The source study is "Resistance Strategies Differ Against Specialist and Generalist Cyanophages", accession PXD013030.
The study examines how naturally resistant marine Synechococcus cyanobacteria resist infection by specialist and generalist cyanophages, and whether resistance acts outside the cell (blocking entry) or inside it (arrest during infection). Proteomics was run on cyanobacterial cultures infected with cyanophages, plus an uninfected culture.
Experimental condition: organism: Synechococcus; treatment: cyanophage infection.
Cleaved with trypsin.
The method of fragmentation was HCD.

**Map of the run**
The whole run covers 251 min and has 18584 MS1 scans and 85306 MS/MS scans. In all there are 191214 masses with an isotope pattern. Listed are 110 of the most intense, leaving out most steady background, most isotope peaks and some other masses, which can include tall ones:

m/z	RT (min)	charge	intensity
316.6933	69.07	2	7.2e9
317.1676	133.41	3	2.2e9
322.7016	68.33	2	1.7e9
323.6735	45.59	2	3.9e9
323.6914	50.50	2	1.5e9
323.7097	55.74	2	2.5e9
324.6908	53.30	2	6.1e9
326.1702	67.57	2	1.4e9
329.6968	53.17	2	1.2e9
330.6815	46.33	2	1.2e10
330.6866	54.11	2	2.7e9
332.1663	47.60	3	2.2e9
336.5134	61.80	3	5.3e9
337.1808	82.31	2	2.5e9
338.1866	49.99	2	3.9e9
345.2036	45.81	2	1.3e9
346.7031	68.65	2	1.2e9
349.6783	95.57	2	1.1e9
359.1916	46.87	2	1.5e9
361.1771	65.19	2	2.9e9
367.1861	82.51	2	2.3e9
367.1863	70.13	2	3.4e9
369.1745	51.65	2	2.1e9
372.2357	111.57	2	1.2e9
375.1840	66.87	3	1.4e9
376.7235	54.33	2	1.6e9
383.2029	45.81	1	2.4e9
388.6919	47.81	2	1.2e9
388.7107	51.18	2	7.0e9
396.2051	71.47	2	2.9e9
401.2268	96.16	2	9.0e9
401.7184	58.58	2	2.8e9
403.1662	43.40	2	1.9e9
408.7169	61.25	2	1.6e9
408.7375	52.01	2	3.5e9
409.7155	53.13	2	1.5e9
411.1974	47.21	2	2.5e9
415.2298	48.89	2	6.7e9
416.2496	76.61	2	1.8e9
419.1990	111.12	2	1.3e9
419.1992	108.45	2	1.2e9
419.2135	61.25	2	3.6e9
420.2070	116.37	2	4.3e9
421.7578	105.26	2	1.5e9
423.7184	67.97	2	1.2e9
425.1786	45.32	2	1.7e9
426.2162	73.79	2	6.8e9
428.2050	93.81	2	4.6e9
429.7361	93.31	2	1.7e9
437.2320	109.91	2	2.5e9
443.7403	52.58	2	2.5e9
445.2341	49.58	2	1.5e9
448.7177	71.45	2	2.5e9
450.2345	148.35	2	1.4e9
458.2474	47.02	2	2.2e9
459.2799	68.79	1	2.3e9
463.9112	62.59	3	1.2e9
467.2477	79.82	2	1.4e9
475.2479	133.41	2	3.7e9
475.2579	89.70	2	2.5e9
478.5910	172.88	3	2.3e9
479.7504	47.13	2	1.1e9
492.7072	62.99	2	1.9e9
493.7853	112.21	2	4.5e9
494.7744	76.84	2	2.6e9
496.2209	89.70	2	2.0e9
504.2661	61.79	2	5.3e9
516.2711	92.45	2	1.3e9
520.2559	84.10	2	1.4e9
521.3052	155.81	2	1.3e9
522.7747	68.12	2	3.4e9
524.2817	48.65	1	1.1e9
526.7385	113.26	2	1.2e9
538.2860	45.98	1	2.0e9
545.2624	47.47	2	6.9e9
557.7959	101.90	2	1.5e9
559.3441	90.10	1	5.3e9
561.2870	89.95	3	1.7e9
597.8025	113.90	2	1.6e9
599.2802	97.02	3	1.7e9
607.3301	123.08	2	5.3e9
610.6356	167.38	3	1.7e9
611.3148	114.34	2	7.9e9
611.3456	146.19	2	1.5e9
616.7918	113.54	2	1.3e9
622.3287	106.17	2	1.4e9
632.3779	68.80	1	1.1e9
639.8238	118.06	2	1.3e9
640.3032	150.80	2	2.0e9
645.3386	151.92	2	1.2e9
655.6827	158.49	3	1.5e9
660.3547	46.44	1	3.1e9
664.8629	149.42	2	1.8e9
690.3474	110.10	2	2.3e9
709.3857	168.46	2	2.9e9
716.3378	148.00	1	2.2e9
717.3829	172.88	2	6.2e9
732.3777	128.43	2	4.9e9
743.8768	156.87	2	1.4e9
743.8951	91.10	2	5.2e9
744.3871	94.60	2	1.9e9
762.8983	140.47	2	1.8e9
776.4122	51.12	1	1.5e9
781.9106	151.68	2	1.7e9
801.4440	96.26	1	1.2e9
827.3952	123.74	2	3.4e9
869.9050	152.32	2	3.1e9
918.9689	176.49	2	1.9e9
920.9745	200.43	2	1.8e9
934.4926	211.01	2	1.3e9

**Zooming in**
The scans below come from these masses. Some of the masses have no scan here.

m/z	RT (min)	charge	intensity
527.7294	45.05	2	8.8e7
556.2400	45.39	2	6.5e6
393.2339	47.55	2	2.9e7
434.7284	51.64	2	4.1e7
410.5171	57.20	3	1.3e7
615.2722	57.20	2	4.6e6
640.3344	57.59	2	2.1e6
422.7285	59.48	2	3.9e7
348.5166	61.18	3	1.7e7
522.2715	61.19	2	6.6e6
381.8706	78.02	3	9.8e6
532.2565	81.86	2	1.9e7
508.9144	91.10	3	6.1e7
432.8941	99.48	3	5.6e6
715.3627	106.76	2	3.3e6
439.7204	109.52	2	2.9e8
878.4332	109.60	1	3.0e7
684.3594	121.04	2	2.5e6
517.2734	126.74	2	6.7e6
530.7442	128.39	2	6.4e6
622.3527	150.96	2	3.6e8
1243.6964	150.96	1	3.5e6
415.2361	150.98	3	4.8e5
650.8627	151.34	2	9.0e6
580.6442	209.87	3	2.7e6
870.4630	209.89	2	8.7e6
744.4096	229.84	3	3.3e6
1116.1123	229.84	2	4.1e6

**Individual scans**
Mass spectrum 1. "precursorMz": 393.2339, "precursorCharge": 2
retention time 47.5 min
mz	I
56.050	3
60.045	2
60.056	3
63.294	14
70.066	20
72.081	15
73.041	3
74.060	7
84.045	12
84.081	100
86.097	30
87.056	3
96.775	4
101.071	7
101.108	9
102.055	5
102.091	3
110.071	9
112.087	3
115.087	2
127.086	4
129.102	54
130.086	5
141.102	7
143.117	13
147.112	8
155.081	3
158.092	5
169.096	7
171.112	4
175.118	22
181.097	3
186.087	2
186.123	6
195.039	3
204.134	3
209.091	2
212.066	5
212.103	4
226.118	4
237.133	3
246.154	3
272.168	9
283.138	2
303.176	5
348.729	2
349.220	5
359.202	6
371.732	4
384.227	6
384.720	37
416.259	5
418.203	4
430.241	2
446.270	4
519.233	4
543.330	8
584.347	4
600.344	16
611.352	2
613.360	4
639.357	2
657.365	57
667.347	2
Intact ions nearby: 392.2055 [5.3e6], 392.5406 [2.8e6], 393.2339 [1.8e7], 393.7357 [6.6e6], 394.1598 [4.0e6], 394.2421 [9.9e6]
Interpreted peaks:
mz,ion
70.066,imm P
74.060,imm T
84.081,imm K-NH3
86.097,imm L/I
101.108,a1
112.087,imm R-NH3
158.092,y1-NH3
169.096,b2-NH3
175.118,y1
186.123,b2
212.103,internal GGP
226.118,b3-NH3
272.168,y5^2
384.227,parent-H2O^2
384.720,parent-NH3^2
446.270,y4
600.344,y6
611.352,b7
639.357,y7-H2O
657.365,y7
Possible sequences: {"KGGPGITR": "firm, 99%"}

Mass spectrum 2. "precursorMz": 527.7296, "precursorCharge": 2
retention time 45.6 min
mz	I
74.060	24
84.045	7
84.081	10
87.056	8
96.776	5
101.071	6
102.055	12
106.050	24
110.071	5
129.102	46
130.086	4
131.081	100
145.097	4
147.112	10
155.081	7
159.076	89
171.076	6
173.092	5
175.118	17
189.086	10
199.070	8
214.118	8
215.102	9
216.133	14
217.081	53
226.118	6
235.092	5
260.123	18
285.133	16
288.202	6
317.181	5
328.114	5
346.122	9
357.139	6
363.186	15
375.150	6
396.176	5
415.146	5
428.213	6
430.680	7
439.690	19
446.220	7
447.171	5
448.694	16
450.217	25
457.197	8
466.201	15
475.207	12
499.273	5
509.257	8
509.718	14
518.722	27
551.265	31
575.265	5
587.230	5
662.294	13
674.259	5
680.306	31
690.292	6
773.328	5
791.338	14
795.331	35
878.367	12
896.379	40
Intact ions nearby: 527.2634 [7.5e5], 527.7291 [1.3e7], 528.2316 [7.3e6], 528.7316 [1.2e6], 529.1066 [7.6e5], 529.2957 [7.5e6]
Interpreted peaks:
mz,ion
74.060,imm T
84.045,imm E-H2O
84.081,imm K-NH3
102.055,imm E
106.050,y1
131.081,a2
145.097,internal AT-CO
155.081,internal AT-H2O
159.076,b2
171.076,internal TS-H2O
173.092,internal AT
189.086,internal TS
216.133,internal SK
217.081,y2-H2O
235.092,y2
260.123,b3
317.181,internal TSK
328.114,internal TDE-H2O
346.122,internal TDE
357.139,b4-H2O
363.186,y3
375.150,b4
439.690,y8-H2O^2
446.220,internal ETSK
447.171,internal TDET
448.694,y8^2
450.217,y4
466.201,b9-H2O^2
475.207,b9^2
518.722,parent-H2O^2
551.265,y5
587.230,b6-H2O
662.294,y6-H2O
674.259,b7-H2O
680.306,y6
795.331,y7
878.367,y8-H2O
896.379,y8
Possible sequences: {"SATDETSKES": "firm, 99%"}

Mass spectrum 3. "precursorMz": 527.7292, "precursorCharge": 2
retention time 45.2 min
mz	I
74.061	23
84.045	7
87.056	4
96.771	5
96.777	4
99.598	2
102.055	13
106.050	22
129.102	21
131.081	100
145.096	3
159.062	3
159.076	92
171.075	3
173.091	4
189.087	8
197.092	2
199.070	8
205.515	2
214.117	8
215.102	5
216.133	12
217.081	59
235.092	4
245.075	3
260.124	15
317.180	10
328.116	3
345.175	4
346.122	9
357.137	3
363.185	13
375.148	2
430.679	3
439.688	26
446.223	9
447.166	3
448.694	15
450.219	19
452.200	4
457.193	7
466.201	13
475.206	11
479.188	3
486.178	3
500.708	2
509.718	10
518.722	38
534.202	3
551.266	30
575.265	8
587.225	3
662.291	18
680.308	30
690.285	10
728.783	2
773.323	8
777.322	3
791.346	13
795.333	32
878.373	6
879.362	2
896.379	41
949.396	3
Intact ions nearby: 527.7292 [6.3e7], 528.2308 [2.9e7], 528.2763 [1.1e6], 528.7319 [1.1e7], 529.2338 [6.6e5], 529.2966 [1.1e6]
Same precursor as scan 2 and at about the same time. Shared peaks include that scan's y2, y3, y4, y5, y6, y7, y8 and y8^2.
Interpreted peaks:
mz,ion
74.061,imm T
84.045,imm E-H2O
102.055,imm E
106.050,y1
131.081,a2
145.096,internal AT-CO
159.076,b2
171.075,internal TS-H2O
173.091,internal AT
189.087,internal TS
216.133,internal SK
217.081,y2-H2O
235.092,y2
245.075,internal DE
260.124,b3
317.180,internal TSK
345.175,y3-H2O
346.122,internal TDE
357.137,b4-H2O
363.185,y3
375.148,b4
439.688,y8-H2O^2
446.223,internal ETSK
448.694,y8^2
450.219,y4
466.201,b9-H2O^2
475.206,b9^2
486.178,b5-H2O
518.722,parent-H2O^2
551.266,y5
587.225,b6-H2O
662.291,y6-H2O
680.308,y6
777.322,y7-H2O
795.333,y7
878.373,y8-H2O
879.362,y8-NH3
896.379,y8
949.396,b9
Possible sequences: {"SATDETSKES": "firm, 99%"}

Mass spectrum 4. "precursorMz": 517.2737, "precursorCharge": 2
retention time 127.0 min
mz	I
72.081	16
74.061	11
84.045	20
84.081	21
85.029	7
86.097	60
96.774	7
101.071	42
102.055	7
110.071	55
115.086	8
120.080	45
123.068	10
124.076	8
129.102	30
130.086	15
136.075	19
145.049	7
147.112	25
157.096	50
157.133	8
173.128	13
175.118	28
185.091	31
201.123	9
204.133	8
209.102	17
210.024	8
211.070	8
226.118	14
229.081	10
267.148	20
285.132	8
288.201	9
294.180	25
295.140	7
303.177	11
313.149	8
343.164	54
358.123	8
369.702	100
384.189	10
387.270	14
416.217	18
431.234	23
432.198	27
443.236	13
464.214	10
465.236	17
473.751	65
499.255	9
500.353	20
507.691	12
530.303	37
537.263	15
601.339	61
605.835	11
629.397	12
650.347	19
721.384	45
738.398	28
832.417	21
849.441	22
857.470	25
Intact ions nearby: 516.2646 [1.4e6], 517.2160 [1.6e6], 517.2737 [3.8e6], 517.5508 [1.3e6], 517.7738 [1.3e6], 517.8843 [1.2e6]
Interpreted peaks:
mz,ion
84.045,imm E-H2O
84.081,imm K-NH3
86.097,imm L/I
101.071,imm Q
102.055,imm E
120.080,imm F
129.102,y1-H2O
130.086,y1-NH3
147.112,y1
157.096,a2
185.091,b2
294.180,y2
295.140,b3-H2O
313.149,b3
384.189,b4
416.217,y7-H2O^2
465.236,y8-NH3^2
473.751,y8^2
537.263,y4
650.347,y5
721.384,y6
832.417,y7-NH3
849.441,y7
Possible sequences: {"SPQALNEFK": "good, 90%"}

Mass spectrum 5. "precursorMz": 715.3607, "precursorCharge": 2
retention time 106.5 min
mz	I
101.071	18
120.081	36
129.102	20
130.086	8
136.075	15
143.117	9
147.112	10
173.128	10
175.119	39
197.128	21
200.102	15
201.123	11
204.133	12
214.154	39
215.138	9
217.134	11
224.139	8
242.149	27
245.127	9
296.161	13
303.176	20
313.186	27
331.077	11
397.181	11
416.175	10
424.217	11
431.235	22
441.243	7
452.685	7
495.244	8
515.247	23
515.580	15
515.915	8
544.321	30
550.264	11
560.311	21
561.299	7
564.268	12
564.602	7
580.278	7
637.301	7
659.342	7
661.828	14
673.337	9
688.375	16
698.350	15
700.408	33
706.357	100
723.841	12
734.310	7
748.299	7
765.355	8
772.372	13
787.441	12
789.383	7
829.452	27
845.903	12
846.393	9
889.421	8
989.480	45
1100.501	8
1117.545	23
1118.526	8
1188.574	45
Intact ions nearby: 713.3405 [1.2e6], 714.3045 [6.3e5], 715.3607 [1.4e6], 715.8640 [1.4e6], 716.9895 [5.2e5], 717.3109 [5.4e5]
Interpreted peaks:
mz,ion
101.071,a1
175.119,y1
200.102,internal AQ
214.154,a2
224.139,b2-H2O
242.149,b2
296.161,b3-NH3
303.176,y2
313.186,b3
424.217,b4-NH3
431.235,y3
441.243,b4
495.244,y8^2
544.321,y4
550.264,y9-H2O^2
700.408,y6
706.357,parent-H2O^2
829.452,y7
989.480,y8
1117.545,y9
1188.574,y10
Possible sequences: {"QLAQC[Carbamidomethyl]EGVLQQR": "firm, 99%"}

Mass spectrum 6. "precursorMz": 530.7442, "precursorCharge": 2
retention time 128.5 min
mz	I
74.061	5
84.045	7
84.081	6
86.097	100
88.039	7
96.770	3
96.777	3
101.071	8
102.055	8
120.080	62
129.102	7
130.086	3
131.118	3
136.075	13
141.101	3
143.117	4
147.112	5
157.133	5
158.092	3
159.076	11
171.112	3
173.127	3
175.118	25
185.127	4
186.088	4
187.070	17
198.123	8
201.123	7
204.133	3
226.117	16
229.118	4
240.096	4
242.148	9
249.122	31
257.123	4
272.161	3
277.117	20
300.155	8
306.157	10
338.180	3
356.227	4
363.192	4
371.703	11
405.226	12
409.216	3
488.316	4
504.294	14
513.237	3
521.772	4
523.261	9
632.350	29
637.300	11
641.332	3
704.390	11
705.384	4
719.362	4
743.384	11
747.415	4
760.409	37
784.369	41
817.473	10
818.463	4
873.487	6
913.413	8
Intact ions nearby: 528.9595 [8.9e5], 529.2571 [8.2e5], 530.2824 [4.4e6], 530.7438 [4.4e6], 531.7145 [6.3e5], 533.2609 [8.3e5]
Interpreted peaks:
mz,ion
84.045,imm E-H2O
102.055,imm E
120.080,imm F
136.075,imm Y
158.092,y1-NH3
175.118,y1
249.122,a2
277.117,b2
338.180,y2
409.216,y3
523.261,y4
637.300,y5
784.369,y6
913.413,y7
Possible sequences: {"FEFNNAYR": "firm, 99%"}

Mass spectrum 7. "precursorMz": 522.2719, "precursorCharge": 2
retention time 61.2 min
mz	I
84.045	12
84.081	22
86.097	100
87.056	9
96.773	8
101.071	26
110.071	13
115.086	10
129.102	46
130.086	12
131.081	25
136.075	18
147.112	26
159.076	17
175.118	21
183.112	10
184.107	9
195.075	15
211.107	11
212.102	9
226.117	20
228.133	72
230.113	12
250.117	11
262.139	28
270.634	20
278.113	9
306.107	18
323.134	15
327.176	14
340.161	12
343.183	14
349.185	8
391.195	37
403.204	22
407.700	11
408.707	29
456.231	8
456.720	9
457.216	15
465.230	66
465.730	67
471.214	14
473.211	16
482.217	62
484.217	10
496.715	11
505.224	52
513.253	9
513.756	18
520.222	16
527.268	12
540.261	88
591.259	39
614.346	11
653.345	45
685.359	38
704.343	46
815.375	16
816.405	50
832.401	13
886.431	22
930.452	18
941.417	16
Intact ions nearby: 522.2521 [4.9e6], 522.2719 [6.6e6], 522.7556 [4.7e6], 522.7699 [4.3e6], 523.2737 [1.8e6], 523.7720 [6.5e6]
Interpreted peaks:
mz,ion
86.097,imm L/I
87.056,imm N
110.071,imm H
136.075,imm Y
175.118,y1
211.107,b2-NH3
228.133,b2
250.117,internal NY-CO
270.634,y4^2
278.113,internal NY
327.176,y5^2
391.195,b3
403.204,y3
408.707,y6^2
457.216,y7-NH3^2
465.730,y7^2
513.756,parent-NH3^2
540.261,y4
653.345,y5
816.405,y6
930.452,y7
Possible sequences: {"INYIHNNR": "firm, 99%"}
Likely also present: NPQLAEEDK, 2+, precursor 522.25. Ions: y1 147.112, b2 212.102, y2 262.139, b3 340.161, y4 520.222, y5 591.259, y6 704.343, y7 832.401

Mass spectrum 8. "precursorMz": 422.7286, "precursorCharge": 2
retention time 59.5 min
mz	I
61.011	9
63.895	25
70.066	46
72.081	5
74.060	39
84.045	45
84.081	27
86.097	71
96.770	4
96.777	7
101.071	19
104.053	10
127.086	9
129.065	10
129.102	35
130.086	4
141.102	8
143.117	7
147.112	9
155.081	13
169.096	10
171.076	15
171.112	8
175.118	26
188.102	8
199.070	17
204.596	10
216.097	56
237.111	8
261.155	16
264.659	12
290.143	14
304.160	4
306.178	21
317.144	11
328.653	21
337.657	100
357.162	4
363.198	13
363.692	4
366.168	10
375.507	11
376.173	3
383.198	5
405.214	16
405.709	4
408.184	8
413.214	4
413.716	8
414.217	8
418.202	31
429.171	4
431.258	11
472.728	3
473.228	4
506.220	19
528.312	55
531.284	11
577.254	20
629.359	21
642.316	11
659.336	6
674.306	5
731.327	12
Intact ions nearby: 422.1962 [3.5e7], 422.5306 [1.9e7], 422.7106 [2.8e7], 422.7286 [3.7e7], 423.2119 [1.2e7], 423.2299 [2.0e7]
Interpreted peaks:
mz,ion
70.066,imm P
74.060,a1
84.081,imm K-NH3
86.097,imm L/I
127.086,internal PG-CO
129.102,y1-H2O
130.086,y1-NH3
143.117,internal GL-CO
147.112,y1
155.081,internal PG
171.112,internal GL
188.102,a2
199.070,b2-NH3
216.097,b2
261.155,y3
264.659,y6^2
306.178,y7-H2O^2
317.144,b3
363.198,y8-H2O^2
363.692,y8-NH3^2
414.217,parent-NH3^2
431.258,y5
528.312,y6
629.359,y7
Possible sequences: {"TNTPGLGGK": "firm, 98%"}

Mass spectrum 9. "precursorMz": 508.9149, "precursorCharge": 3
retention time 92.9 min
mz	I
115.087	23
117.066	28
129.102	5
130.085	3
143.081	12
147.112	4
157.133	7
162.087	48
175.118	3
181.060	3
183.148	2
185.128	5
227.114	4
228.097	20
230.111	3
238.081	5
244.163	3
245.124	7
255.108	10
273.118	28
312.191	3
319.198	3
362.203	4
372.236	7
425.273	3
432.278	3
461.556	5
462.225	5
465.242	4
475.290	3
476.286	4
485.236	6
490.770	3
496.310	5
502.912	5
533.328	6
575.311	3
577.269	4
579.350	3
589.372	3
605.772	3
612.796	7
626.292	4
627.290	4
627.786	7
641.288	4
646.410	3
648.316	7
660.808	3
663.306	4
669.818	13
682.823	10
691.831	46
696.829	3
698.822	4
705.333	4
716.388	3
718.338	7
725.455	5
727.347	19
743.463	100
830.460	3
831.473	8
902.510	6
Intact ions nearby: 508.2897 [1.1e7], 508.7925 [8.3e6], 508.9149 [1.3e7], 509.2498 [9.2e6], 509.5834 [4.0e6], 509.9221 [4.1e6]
Interpreted peaks: no ion series assigned
Possible sequences: no peptide assigned

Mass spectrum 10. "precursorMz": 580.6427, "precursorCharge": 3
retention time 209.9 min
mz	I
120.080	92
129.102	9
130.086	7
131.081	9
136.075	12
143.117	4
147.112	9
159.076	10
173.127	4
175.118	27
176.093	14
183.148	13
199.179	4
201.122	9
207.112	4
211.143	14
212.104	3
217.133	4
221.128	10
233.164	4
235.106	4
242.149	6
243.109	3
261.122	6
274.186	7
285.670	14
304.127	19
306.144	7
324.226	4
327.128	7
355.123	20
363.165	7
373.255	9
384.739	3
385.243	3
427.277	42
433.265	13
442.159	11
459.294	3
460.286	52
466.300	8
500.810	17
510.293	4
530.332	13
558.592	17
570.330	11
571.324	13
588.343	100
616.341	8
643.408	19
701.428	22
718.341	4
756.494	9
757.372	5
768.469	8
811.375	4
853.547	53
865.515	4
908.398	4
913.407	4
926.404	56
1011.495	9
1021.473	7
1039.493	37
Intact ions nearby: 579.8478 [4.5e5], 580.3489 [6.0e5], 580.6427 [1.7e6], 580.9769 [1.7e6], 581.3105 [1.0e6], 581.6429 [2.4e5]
Interpreted peaks:
mz,ion
175.118,y1
183.148,a2
211.143,b2
242.149,internal IQ
274.186,y2
285.670,y5-H2O^2
324.226,b3
373.255,y3
460.286,y4
510.293,b5
570.330,y5-H2O
571.324,y5-NH3
588.343,y5
701.428,y6
811.375,b8
908.398,b9-H2O
926.404,b9
1011.495,a10
1021.473,b10-H2O
1039.493,b10
Possible sequences: {"LPLGEEGDDLIQSVVR": "firm, 99%"}

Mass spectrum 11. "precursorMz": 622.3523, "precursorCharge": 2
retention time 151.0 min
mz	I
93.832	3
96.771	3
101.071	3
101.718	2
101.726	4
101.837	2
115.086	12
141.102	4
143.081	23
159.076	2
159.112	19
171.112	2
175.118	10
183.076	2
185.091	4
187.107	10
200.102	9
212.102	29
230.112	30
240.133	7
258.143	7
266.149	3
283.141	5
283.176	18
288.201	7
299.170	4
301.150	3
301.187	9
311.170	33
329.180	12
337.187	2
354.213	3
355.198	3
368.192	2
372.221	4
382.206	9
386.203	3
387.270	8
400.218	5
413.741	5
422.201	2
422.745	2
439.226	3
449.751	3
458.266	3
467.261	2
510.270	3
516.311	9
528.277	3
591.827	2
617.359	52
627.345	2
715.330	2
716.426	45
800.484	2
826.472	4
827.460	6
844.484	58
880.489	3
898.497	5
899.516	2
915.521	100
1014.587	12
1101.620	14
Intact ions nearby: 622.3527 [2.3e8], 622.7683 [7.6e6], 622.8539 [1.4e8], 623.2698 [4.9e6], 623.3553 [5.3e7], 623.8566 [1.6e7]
Interpreted peaks:
mz,ion
101.071,imm Q
115.086,a2
143.081,b2
159.076,internal AS
159.112,internal SV-CO
171.112,internal VA
175.118,y1
187.107,internal SV
200.102,internal AQ
212.102,b3-H2O
230.112,b3
240.133,internal ASV-H2O
258.143,internal ASV
288.201,y2
299.170,internal VAQ
301.187,a4
311.170,b4-H2O
329.180,b4
372.221,a5
382.206,b5-H2O
386.203,internal SVAQ
387.270,y3
400.218,b5
413.741,y7-H2O^2
422.745,y7^2
449.751,y8-NH3^2
458.266,y8^2
516.311,y4
528.277,b6
617.359,y5
627.345,b7
716.426,y6
826.472,y7-H2O
827.460,y7-NH3
844.484,y7
898.497,y8-NH3
915.521,y8
1014.587,y9
1101.620,y10
Possible sequences: {"AASVAQVTEVLR": "firm, 99%"}

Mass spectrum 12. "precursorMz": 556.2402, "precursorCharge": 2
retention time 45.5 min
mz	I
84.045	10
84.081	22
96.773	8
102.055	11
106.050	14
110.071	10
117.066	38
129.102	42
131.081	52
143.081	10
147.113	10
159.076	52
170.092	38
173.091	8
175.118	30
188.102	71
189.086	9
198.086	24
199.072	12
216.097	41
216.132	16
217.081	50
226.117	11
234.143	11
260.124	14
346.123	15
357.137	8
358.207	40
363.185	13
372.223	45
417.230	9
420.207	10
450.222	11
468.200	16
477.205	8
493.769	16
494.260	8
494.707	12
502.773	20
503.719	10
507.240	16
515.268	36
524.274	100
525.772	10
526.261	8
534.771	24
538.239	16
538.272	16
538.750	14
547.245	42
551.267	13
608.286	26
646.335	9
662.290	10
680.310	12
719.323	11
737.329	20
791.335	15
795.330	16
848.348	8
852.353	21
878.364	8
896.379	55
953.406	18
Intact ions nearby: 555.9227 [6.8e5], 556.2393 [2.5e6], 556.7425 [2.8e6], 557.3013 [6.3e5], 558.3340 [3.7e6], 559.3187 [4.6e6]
Interpreted peaks: no ion series assigned
Possible sequences: unassigned

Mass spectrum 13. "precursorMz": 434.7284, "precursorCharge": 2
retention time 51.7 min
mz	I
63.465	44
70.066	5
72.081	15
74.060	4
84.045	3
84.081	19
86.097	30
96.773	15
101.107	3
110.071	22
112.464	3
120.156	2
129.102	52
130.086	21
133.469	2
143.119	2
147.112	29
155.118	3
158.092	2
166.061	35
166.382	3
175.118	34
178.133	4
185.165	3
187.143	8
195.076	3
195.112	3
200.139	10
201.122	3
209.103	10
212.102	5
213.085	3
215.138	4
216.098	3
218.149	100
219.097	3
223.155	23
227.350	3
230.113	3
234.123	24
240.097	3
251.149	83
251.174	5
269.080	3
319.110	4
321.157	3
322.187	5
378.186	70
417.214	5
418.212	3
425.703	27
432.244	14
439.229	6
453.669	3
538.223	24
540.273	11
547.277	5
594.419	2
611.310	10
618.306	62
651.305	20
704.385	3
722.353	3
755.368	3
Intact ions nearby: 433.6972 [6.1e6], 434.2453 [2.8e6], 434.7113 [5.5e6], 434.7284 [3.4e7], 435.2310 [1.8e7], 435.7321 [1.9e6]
Interpreted peaks:
mz,ion
72.081,imm V
84.081,imm K-NH3
86.097,imm L/I
101.107,imm K
110.071,imm H
129.102,y1-H2O
130.086,y1-NH3
147.112,y1
200.139,y2-H2O
201.122,y2-NH3
209.103,internal HA
218.149,y2
223.155,a2
251.149,b2
322.187,b3
378.186,y7^2
432.244,y4
618.306,y6
651.305,b6
755.368,y7
Possible sequences: {"LHADVDAK": "firm, 99%"}

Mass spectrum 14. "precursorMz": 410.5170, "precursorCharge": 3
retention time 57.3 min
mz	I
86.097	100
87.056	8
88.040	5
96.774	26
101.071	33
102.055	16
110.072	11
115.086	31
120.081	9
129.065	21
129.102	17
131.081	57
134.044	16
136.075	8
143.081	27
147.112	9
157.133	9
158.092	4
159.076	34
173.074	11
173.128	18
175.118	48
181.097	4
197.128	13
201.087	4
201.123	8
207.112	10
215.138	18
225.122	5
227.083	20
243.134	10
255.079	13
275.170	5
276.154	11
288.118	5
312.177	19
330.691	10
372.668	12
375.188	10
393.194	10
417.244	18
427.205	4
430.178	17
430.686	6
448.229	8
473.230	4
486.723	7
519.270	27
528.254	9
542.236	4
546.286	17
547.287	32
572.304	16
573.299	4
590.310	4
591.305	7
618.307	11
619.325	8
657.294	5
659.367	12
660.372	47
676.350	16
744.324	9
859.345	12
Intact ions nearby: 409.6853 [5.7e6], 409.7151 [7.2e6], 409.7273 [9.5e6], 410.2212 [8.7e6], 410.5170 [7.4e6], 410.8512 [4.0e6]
Interpreted peaks:
mz,ion
86.097,imm L/I
88.040,imm D
101.071,a2
102.055,imm E
110.072,imm H
129.065,b2
158.092,y1-NH3
175.118,y1
312.177,y2
372.668,y6^2
427.205,y3
430.178,y7^2
486.723,y8^2
528.254,y4
542.236,y9-H2O^2
657.294,y5
744.324,y6
859.345,y7
Possible sequences: {"GAELDSETDHR": "firm, 99%"}

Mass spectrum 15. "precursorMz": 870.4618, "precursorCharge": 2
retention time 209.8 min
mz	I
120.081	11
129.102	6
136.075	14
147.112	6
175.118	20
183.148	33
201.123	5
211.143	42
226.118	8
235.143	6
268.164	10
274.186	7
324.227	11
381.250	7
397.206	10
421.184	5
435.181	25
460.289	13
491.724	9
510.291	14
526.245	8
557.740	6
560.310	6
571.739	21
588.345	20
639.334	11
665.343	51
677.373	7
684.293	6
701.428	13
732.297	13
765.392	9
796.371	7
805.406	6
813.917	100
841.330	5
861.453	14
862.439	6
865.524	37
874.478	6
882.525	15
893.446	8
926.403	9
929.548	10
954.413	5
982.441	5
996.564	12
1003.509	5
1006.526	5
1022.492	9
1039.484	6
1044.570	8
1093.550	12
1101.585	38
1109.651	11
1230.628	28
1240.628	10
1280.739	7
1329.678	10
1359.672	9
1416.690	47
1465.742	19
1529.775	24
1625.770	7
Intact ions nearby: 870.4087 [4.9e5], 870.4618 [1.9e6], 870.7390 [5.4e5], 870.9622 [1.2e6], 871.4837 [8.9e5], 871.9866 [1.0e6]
The same neutral mass as scan 10, in a different charge state and at about the same time. The peaks in common include that scan's b5, b9, b10, y1, y2, y4, y5 and y6.
Interpreted peaks:
mz,ion
175.118,y1
183.148,a2
211.143,b2
268.164,internal PLG
274.186,y2
324.227,b3
381.250,b4
397.206,internal PLGE
460.289,y4
510.291,b5
526.245,internal PLGEE
588.345,y5
639.334,b6
701.428,y6
765.392,y14^2
805.406,y15-NH3^2
813.917,y15^2
861.453,parent-H2O^2
926.403,b9
1039.484,b10
1044.570,y9
1101.585,y10
1230.628,y11
1359.672,y12
1416.690,y13
1529.775,y14
Possible sequences: {"LPLGEEGDDLIQSVVR": "firm, 99%"}

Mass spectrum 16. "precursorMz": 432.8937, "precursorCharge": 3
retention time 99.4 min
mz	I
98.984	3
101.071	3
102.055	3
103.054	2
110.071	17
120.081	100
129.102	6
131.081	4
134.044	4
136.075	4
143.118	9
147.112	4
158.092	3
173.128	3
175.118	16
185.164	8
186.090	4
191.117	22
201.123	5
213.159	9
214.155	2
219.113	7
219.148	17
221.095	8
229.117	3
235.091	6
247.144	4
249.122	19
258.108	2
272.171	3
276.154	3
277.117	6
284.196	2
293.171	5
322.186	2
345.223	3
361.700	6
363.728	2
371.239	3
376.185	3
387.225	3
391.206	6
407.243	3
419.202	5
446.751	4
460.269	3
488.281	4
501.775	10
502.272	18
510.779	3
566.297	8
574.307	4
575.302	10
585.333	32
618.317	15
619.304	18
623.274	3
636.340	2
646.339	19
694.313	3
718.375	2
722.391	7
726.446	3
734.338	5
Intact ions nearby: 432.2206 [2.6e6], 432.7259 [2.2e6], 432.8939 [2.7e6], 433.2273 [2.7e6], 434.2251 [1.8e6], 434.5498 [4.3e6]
Interpreted peaks:
mz,ion
101.071,imm Q
102.055,imm E
110.071,imm H
120.081,imm F
158.092,y1-NH3
175.118,y1
249.122,a2
258.108,internal EQ
277.117,b2
293.171,y5^2
361.700,y6^2
446.751,y8^2
488.281,y4
501.775,y9-H2O^2
502.272,y9-NH3^2
510.779,y9^2
566.297,y10-H2O^2
575.302,y10^2
585.333,y5
722.391,y6
Possible sequences: {"FEQGLHPAIER": "firm, 99%"}

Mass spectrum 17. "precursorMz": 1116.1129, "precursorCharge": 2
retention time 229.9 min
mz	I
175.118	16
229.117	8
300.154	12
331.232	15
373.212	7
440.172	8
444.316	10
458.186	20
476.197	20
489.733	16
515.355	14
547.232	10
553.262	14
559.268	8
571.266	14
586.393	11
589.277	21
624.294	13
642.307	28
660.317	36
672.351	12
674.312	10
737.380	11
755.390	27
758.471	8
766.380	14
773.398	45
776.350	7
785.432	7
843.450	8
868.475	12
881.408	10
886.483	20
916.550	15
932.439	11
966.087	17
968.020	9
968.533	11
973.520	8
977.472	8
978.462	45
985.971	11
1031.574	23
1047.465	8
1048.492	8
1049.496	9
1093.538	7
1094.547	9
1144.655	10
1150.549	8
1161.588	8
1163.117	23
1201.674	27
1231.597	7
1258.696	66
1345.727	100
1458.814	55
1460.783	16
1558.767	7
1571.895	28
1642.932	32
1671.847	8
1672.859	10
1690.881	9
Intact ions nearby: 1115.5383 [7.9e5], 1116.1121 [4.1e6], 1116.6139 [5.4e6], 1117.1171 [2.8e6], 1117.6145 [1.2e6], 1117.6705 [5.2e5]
Interpreted peaks:
mz,ion
229.117,internal LD
331.232,y3
444.316,y4
458.186,b5-H2O
476.197,b5
515.355,y5
571.266,b6-H2O
586.393,y6
589.277,b6
642.307,b7-H2O
660.317,b7
755.390,b8-H2O
758.471,y8
773.398,b8
868.475,b9-H2O
886.483,b9
916.550,y10
973.520,b10
1031.574,y11
1144.655,y12
1201.674,y13
1258.696,y14
1345.727,y15
1458.814,y16
1571.895,y17
1642.932,y18
Possible sequences: {"TDSTAIALLSGGLDSATAAALAIK": "firm, 99%"}

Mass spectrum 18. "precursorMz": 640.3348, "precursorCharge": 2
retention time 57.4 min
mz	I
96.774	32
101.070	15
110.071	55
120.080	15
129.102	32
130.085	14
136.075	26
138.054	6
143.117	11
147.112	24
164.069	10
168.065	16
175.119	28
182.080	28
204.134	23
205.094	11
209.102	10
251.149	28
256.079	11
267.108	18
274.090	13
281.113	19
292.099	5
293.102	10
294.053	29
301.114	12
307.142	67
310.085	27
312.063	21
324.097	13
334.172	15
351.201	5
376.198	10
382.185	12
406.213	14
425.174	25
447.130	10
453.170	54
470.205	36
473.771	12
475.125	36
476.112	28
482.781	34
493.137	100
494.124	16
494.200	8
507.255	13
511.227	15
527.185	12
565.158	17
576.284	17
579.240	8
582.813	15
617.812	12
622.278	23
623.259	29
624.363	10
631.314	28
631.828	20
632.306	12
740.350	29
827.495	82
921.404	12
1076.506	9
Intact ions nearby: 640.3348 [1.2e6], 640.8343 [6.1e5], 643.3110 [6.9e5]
Interpreted peaks:
mz,ion
110.071,imm H
129.102,y1-H2O
130.085,y1-NH3
147.112,y1
204.134,y2
425.174,a4
453.170,b4
473.771,y8-H2O^2
482.781,y8^2
827.495,y7
Possible sequences: {"DAEHPIEK[Carbamidomethyl]VGK": "tentative, 55%", "DAEHPIE[Carbamidomethyl]KVGK": "speculative, 15%"}
The peaks do not settle the modification site.

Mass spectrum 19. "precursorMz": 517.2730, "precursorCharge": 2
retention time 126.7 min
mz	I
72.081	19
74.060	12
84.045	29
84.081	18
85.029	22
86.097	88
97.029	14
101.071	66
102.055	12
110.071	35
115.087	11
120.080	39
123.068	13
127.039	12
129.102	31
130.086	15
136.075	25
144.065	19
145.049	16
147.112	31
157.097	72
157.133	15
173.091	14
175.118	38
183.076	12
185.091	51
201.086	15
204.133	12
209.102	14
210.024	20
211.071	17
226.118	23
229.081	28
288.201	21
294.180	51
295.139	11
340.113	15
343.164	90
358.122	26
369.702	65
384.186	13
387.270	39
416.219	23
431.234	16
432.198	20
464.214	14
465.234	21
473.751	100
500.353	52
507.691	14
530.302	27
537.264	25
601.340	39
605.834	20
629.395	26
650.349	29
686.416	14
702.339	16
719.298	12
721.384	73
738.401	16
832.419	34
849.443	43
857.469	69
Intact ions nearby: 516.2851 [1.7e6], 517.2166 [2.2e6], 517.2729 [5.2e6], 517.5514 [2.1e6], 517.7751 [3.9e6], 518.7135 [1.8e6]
The same precursor as scan 4 and at about the same time. Shared peaks include scan 4's b4, y1, y2, y4, y5, y6, y7 and y8^2.
Interpreted peaks:
mz,ion
84.045,imm E-H2O
84.081,imm K-NH3
86.097,imm L/I
101.071,imm Q
102.055,imm E
120.080,imm F
129.102,y1-H2O
130.086,y1-NH3
147.112,y1
157.097,a2
185.091,b2
294.180,y2
295.139,b3-H2O
384.186,b4
416.219,y7-H2O^2
465.234,y8-NH3^2
473.751,y8^2
537.264,y4
650.349,y5
721.384,y6
832.419,y7-NH3
849.443,y7
Possible sequences: {"SPQALNEFK": "good, 90%"}

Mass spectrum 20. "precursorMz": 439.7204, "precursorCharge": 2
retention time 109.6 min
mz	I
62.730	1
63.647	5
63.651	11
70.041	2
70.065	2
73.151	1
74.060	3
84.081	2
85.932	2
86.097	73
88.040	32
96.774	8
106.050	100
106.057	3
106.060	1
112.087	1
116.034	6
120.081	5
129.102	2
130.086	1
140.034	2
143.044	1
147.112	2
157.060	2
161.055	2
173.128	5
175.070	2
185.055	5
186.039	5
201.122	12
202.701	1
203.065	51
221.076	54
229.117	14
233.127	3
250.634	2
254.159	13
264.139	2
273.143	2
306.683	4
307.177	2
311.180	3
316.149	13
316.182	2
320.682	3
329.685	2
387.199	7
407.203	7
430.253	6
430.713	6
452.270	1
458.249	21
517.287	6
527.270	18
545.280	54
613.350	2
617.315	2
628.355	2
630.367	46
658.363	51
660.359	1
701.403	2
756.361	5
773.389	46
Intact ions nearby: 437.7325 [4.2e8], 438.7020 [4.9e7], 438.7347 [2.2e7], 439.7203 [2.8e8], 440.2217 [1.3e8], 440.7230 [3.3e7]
Interpreted peaks:
mz,ion
70.065,imm P
86.097,imm L/I
88.040,y1-H2O
106.050,y1
112.087,imm R-NH3
120.081,imm F
173.128,internal SL-CO
201.122,internal SL
203.065,y2-H2O
221.076,y2
229.117,internal LD
254.159,b2
264.139,b5-H2O^2
273.143,b5^2
311.180,b3
316.149,y3-H2O
320.682,b6-H2O^2
329.685,b6^2
387.199,b7^2
430.253,a4
430.713,parent-H2O^2
458.249,b4
517.287,a5
527.270,b5-H2O
545.280,b5
630.367,a6
658.363,b6
756.361,b7-NH3
773.389,b7
Possible sequences: {"RPGFSLDS": "good, 85%"}

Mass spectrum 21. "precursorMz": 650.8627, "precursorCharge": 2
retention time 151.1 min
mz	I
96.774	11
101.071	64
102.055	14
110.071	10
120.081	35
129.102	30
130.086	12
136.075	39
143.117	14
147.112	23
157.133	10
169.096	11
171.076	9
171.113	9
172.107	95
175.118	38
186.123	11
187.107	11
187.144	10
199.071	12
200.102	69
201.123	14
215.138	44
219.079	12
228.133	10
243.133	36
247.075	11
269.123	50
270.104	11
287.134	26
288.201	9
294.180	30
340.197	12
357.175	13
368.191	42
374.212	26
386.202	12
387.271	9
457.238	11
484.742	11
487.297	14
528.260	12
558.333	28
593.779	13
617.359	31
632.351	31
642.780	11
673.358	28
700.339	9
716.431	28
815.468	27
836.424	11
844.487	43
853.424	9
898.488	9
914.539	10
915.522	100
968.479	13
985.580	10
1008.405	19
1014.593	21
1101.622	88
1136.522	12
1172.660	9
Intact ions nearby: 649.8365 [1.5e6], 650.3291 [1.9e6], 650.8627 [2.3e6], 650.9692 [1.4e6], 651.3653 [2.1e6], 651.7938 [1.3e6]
Against scan 11, this peptide measures about 57.02 Da heavier. Shared peaks include scan 11's y2, y3, y5, y6, y7, y8, y9 and y10. Moved by the same mass: scan 11's b2 to 200.102, b3 to 287.134, b4 to 386.202, b5 to 457.238.
Interpreted peaks:
mz,ion
101.071,a1
102.055,imm E
143.117,internal VA-CO
169.096,internal SV-H2O
171.113,internal VA
172.107,a2
175.118,y1
187.107,internal SV
200.102,b2
201.123,internal VT
228.133,internal QV
269.123,b3-H2O
287.134,b3
288.201,y2
368.191,b4-H2O
386.202,b4
387.271,y3
457.238,b5
617.359,y5
716.431,y6
844.487,y7
898.488,y8-NH3
915.522,y8
1014.593,y9
1101.622,y10
1172.660,y11
Possible sequences: {"[Carbamidomethyl]-AASVAQVTEVLR": "good, 85%"}

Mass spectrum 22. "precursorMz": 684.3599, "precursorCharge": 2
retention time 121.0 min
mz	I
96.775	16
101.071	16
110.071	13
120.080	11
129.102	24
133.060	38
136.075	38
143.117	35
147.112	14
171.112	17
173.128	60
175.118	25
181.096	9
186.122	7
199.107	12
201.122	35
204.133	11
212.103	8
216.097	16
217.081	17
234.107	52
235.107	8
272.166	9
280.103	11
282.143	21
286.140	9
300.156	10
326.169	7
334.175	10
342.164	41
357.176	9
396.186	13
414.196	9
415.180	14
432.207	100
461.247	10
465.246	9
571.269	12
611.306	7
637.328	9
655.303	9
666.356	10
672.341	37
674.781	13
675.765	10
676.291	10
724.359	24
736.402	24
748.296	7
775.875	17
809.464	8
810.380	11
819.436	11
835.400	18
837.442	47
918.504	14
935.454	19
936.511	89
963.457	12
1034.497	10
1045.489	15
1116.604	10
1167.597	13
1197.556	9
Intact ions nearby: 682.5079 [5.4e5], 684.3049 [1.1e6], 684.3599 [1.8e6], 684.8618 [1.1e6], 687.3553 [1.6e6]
Interpreted peaks:
mz,ion
110.071,imm H
133.060,y1
143.117,internal VA-CO
171.112,internal VA
173.128,a2
181.096,internal PT-H2O
199.107,internal PT
201.122,b2
216.097,y2-H2O
217.081,y2-NH3
234.107,y2
282.143,internal PTT-H2O
300.156,internal PTT
414.196,y4-H2O
415.180,y4-NH3
432.207,y4
465.246,internal VDHI
724.359,b7
819.436,b8-H2O
837.442,b8
918.504,b9-H2O
936.511,b9
1116.604,b11-H2O
1167.597,y11
Possible sequences: {"TVATVDHIVPTTN": "firm, 99%"}

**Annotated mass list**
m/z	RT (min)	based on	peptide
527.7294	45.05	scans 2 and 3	SATDETSKES
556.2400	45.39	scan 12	not assigned
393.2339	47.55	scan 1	KGGPGITR
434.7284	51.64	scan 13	LHADVDAK
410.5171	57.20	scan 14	GAELDSETDHR
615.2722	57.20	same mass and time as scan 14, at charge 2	GAELDSETDHR
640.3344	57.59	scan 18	DAEHPIEK[Carbamidomethyl]VGK (uncertain)
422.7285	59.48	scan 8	TNTPGLGGK
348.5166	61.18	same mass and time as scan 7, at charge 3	INYIHNNR
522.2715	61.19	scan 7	INYIHNNR
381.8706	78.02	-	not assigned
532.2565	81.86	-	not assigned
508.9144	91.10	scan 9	not assigned
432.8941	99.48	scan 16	FEQGLHPAIER
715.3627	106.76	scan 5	QLAQC[Carbamidomethyl]EGVLQQR
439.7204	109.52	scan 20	RPGFSLDS
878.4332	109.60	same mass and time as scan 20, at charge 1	RPGFSLDS
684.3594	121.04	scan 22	TVATVDHIVPTTN
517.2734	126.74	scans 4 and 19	SPQALNEFK
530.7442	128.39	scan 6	FEFNNAYR
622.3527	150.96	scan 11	AASVAQVTEVLR
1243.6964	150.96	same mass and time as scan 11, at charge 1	AASVAQVTEVLR
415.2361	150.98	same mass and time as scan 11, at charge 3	AASVAQVTEVLR
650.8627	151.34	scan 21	[Carbamidomethyl]-AASVAQVTEVLR
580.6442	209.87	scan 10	LPLGEEGDDLIQSVVR
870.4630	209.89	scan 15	LPLGEEGDDLIQSVVR
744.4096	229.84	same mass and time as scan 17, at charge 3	TDSTAIALLSGGLDSATAAALAIK
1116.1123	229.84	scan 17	TDSTAIALLSGGLDSATAAALAIK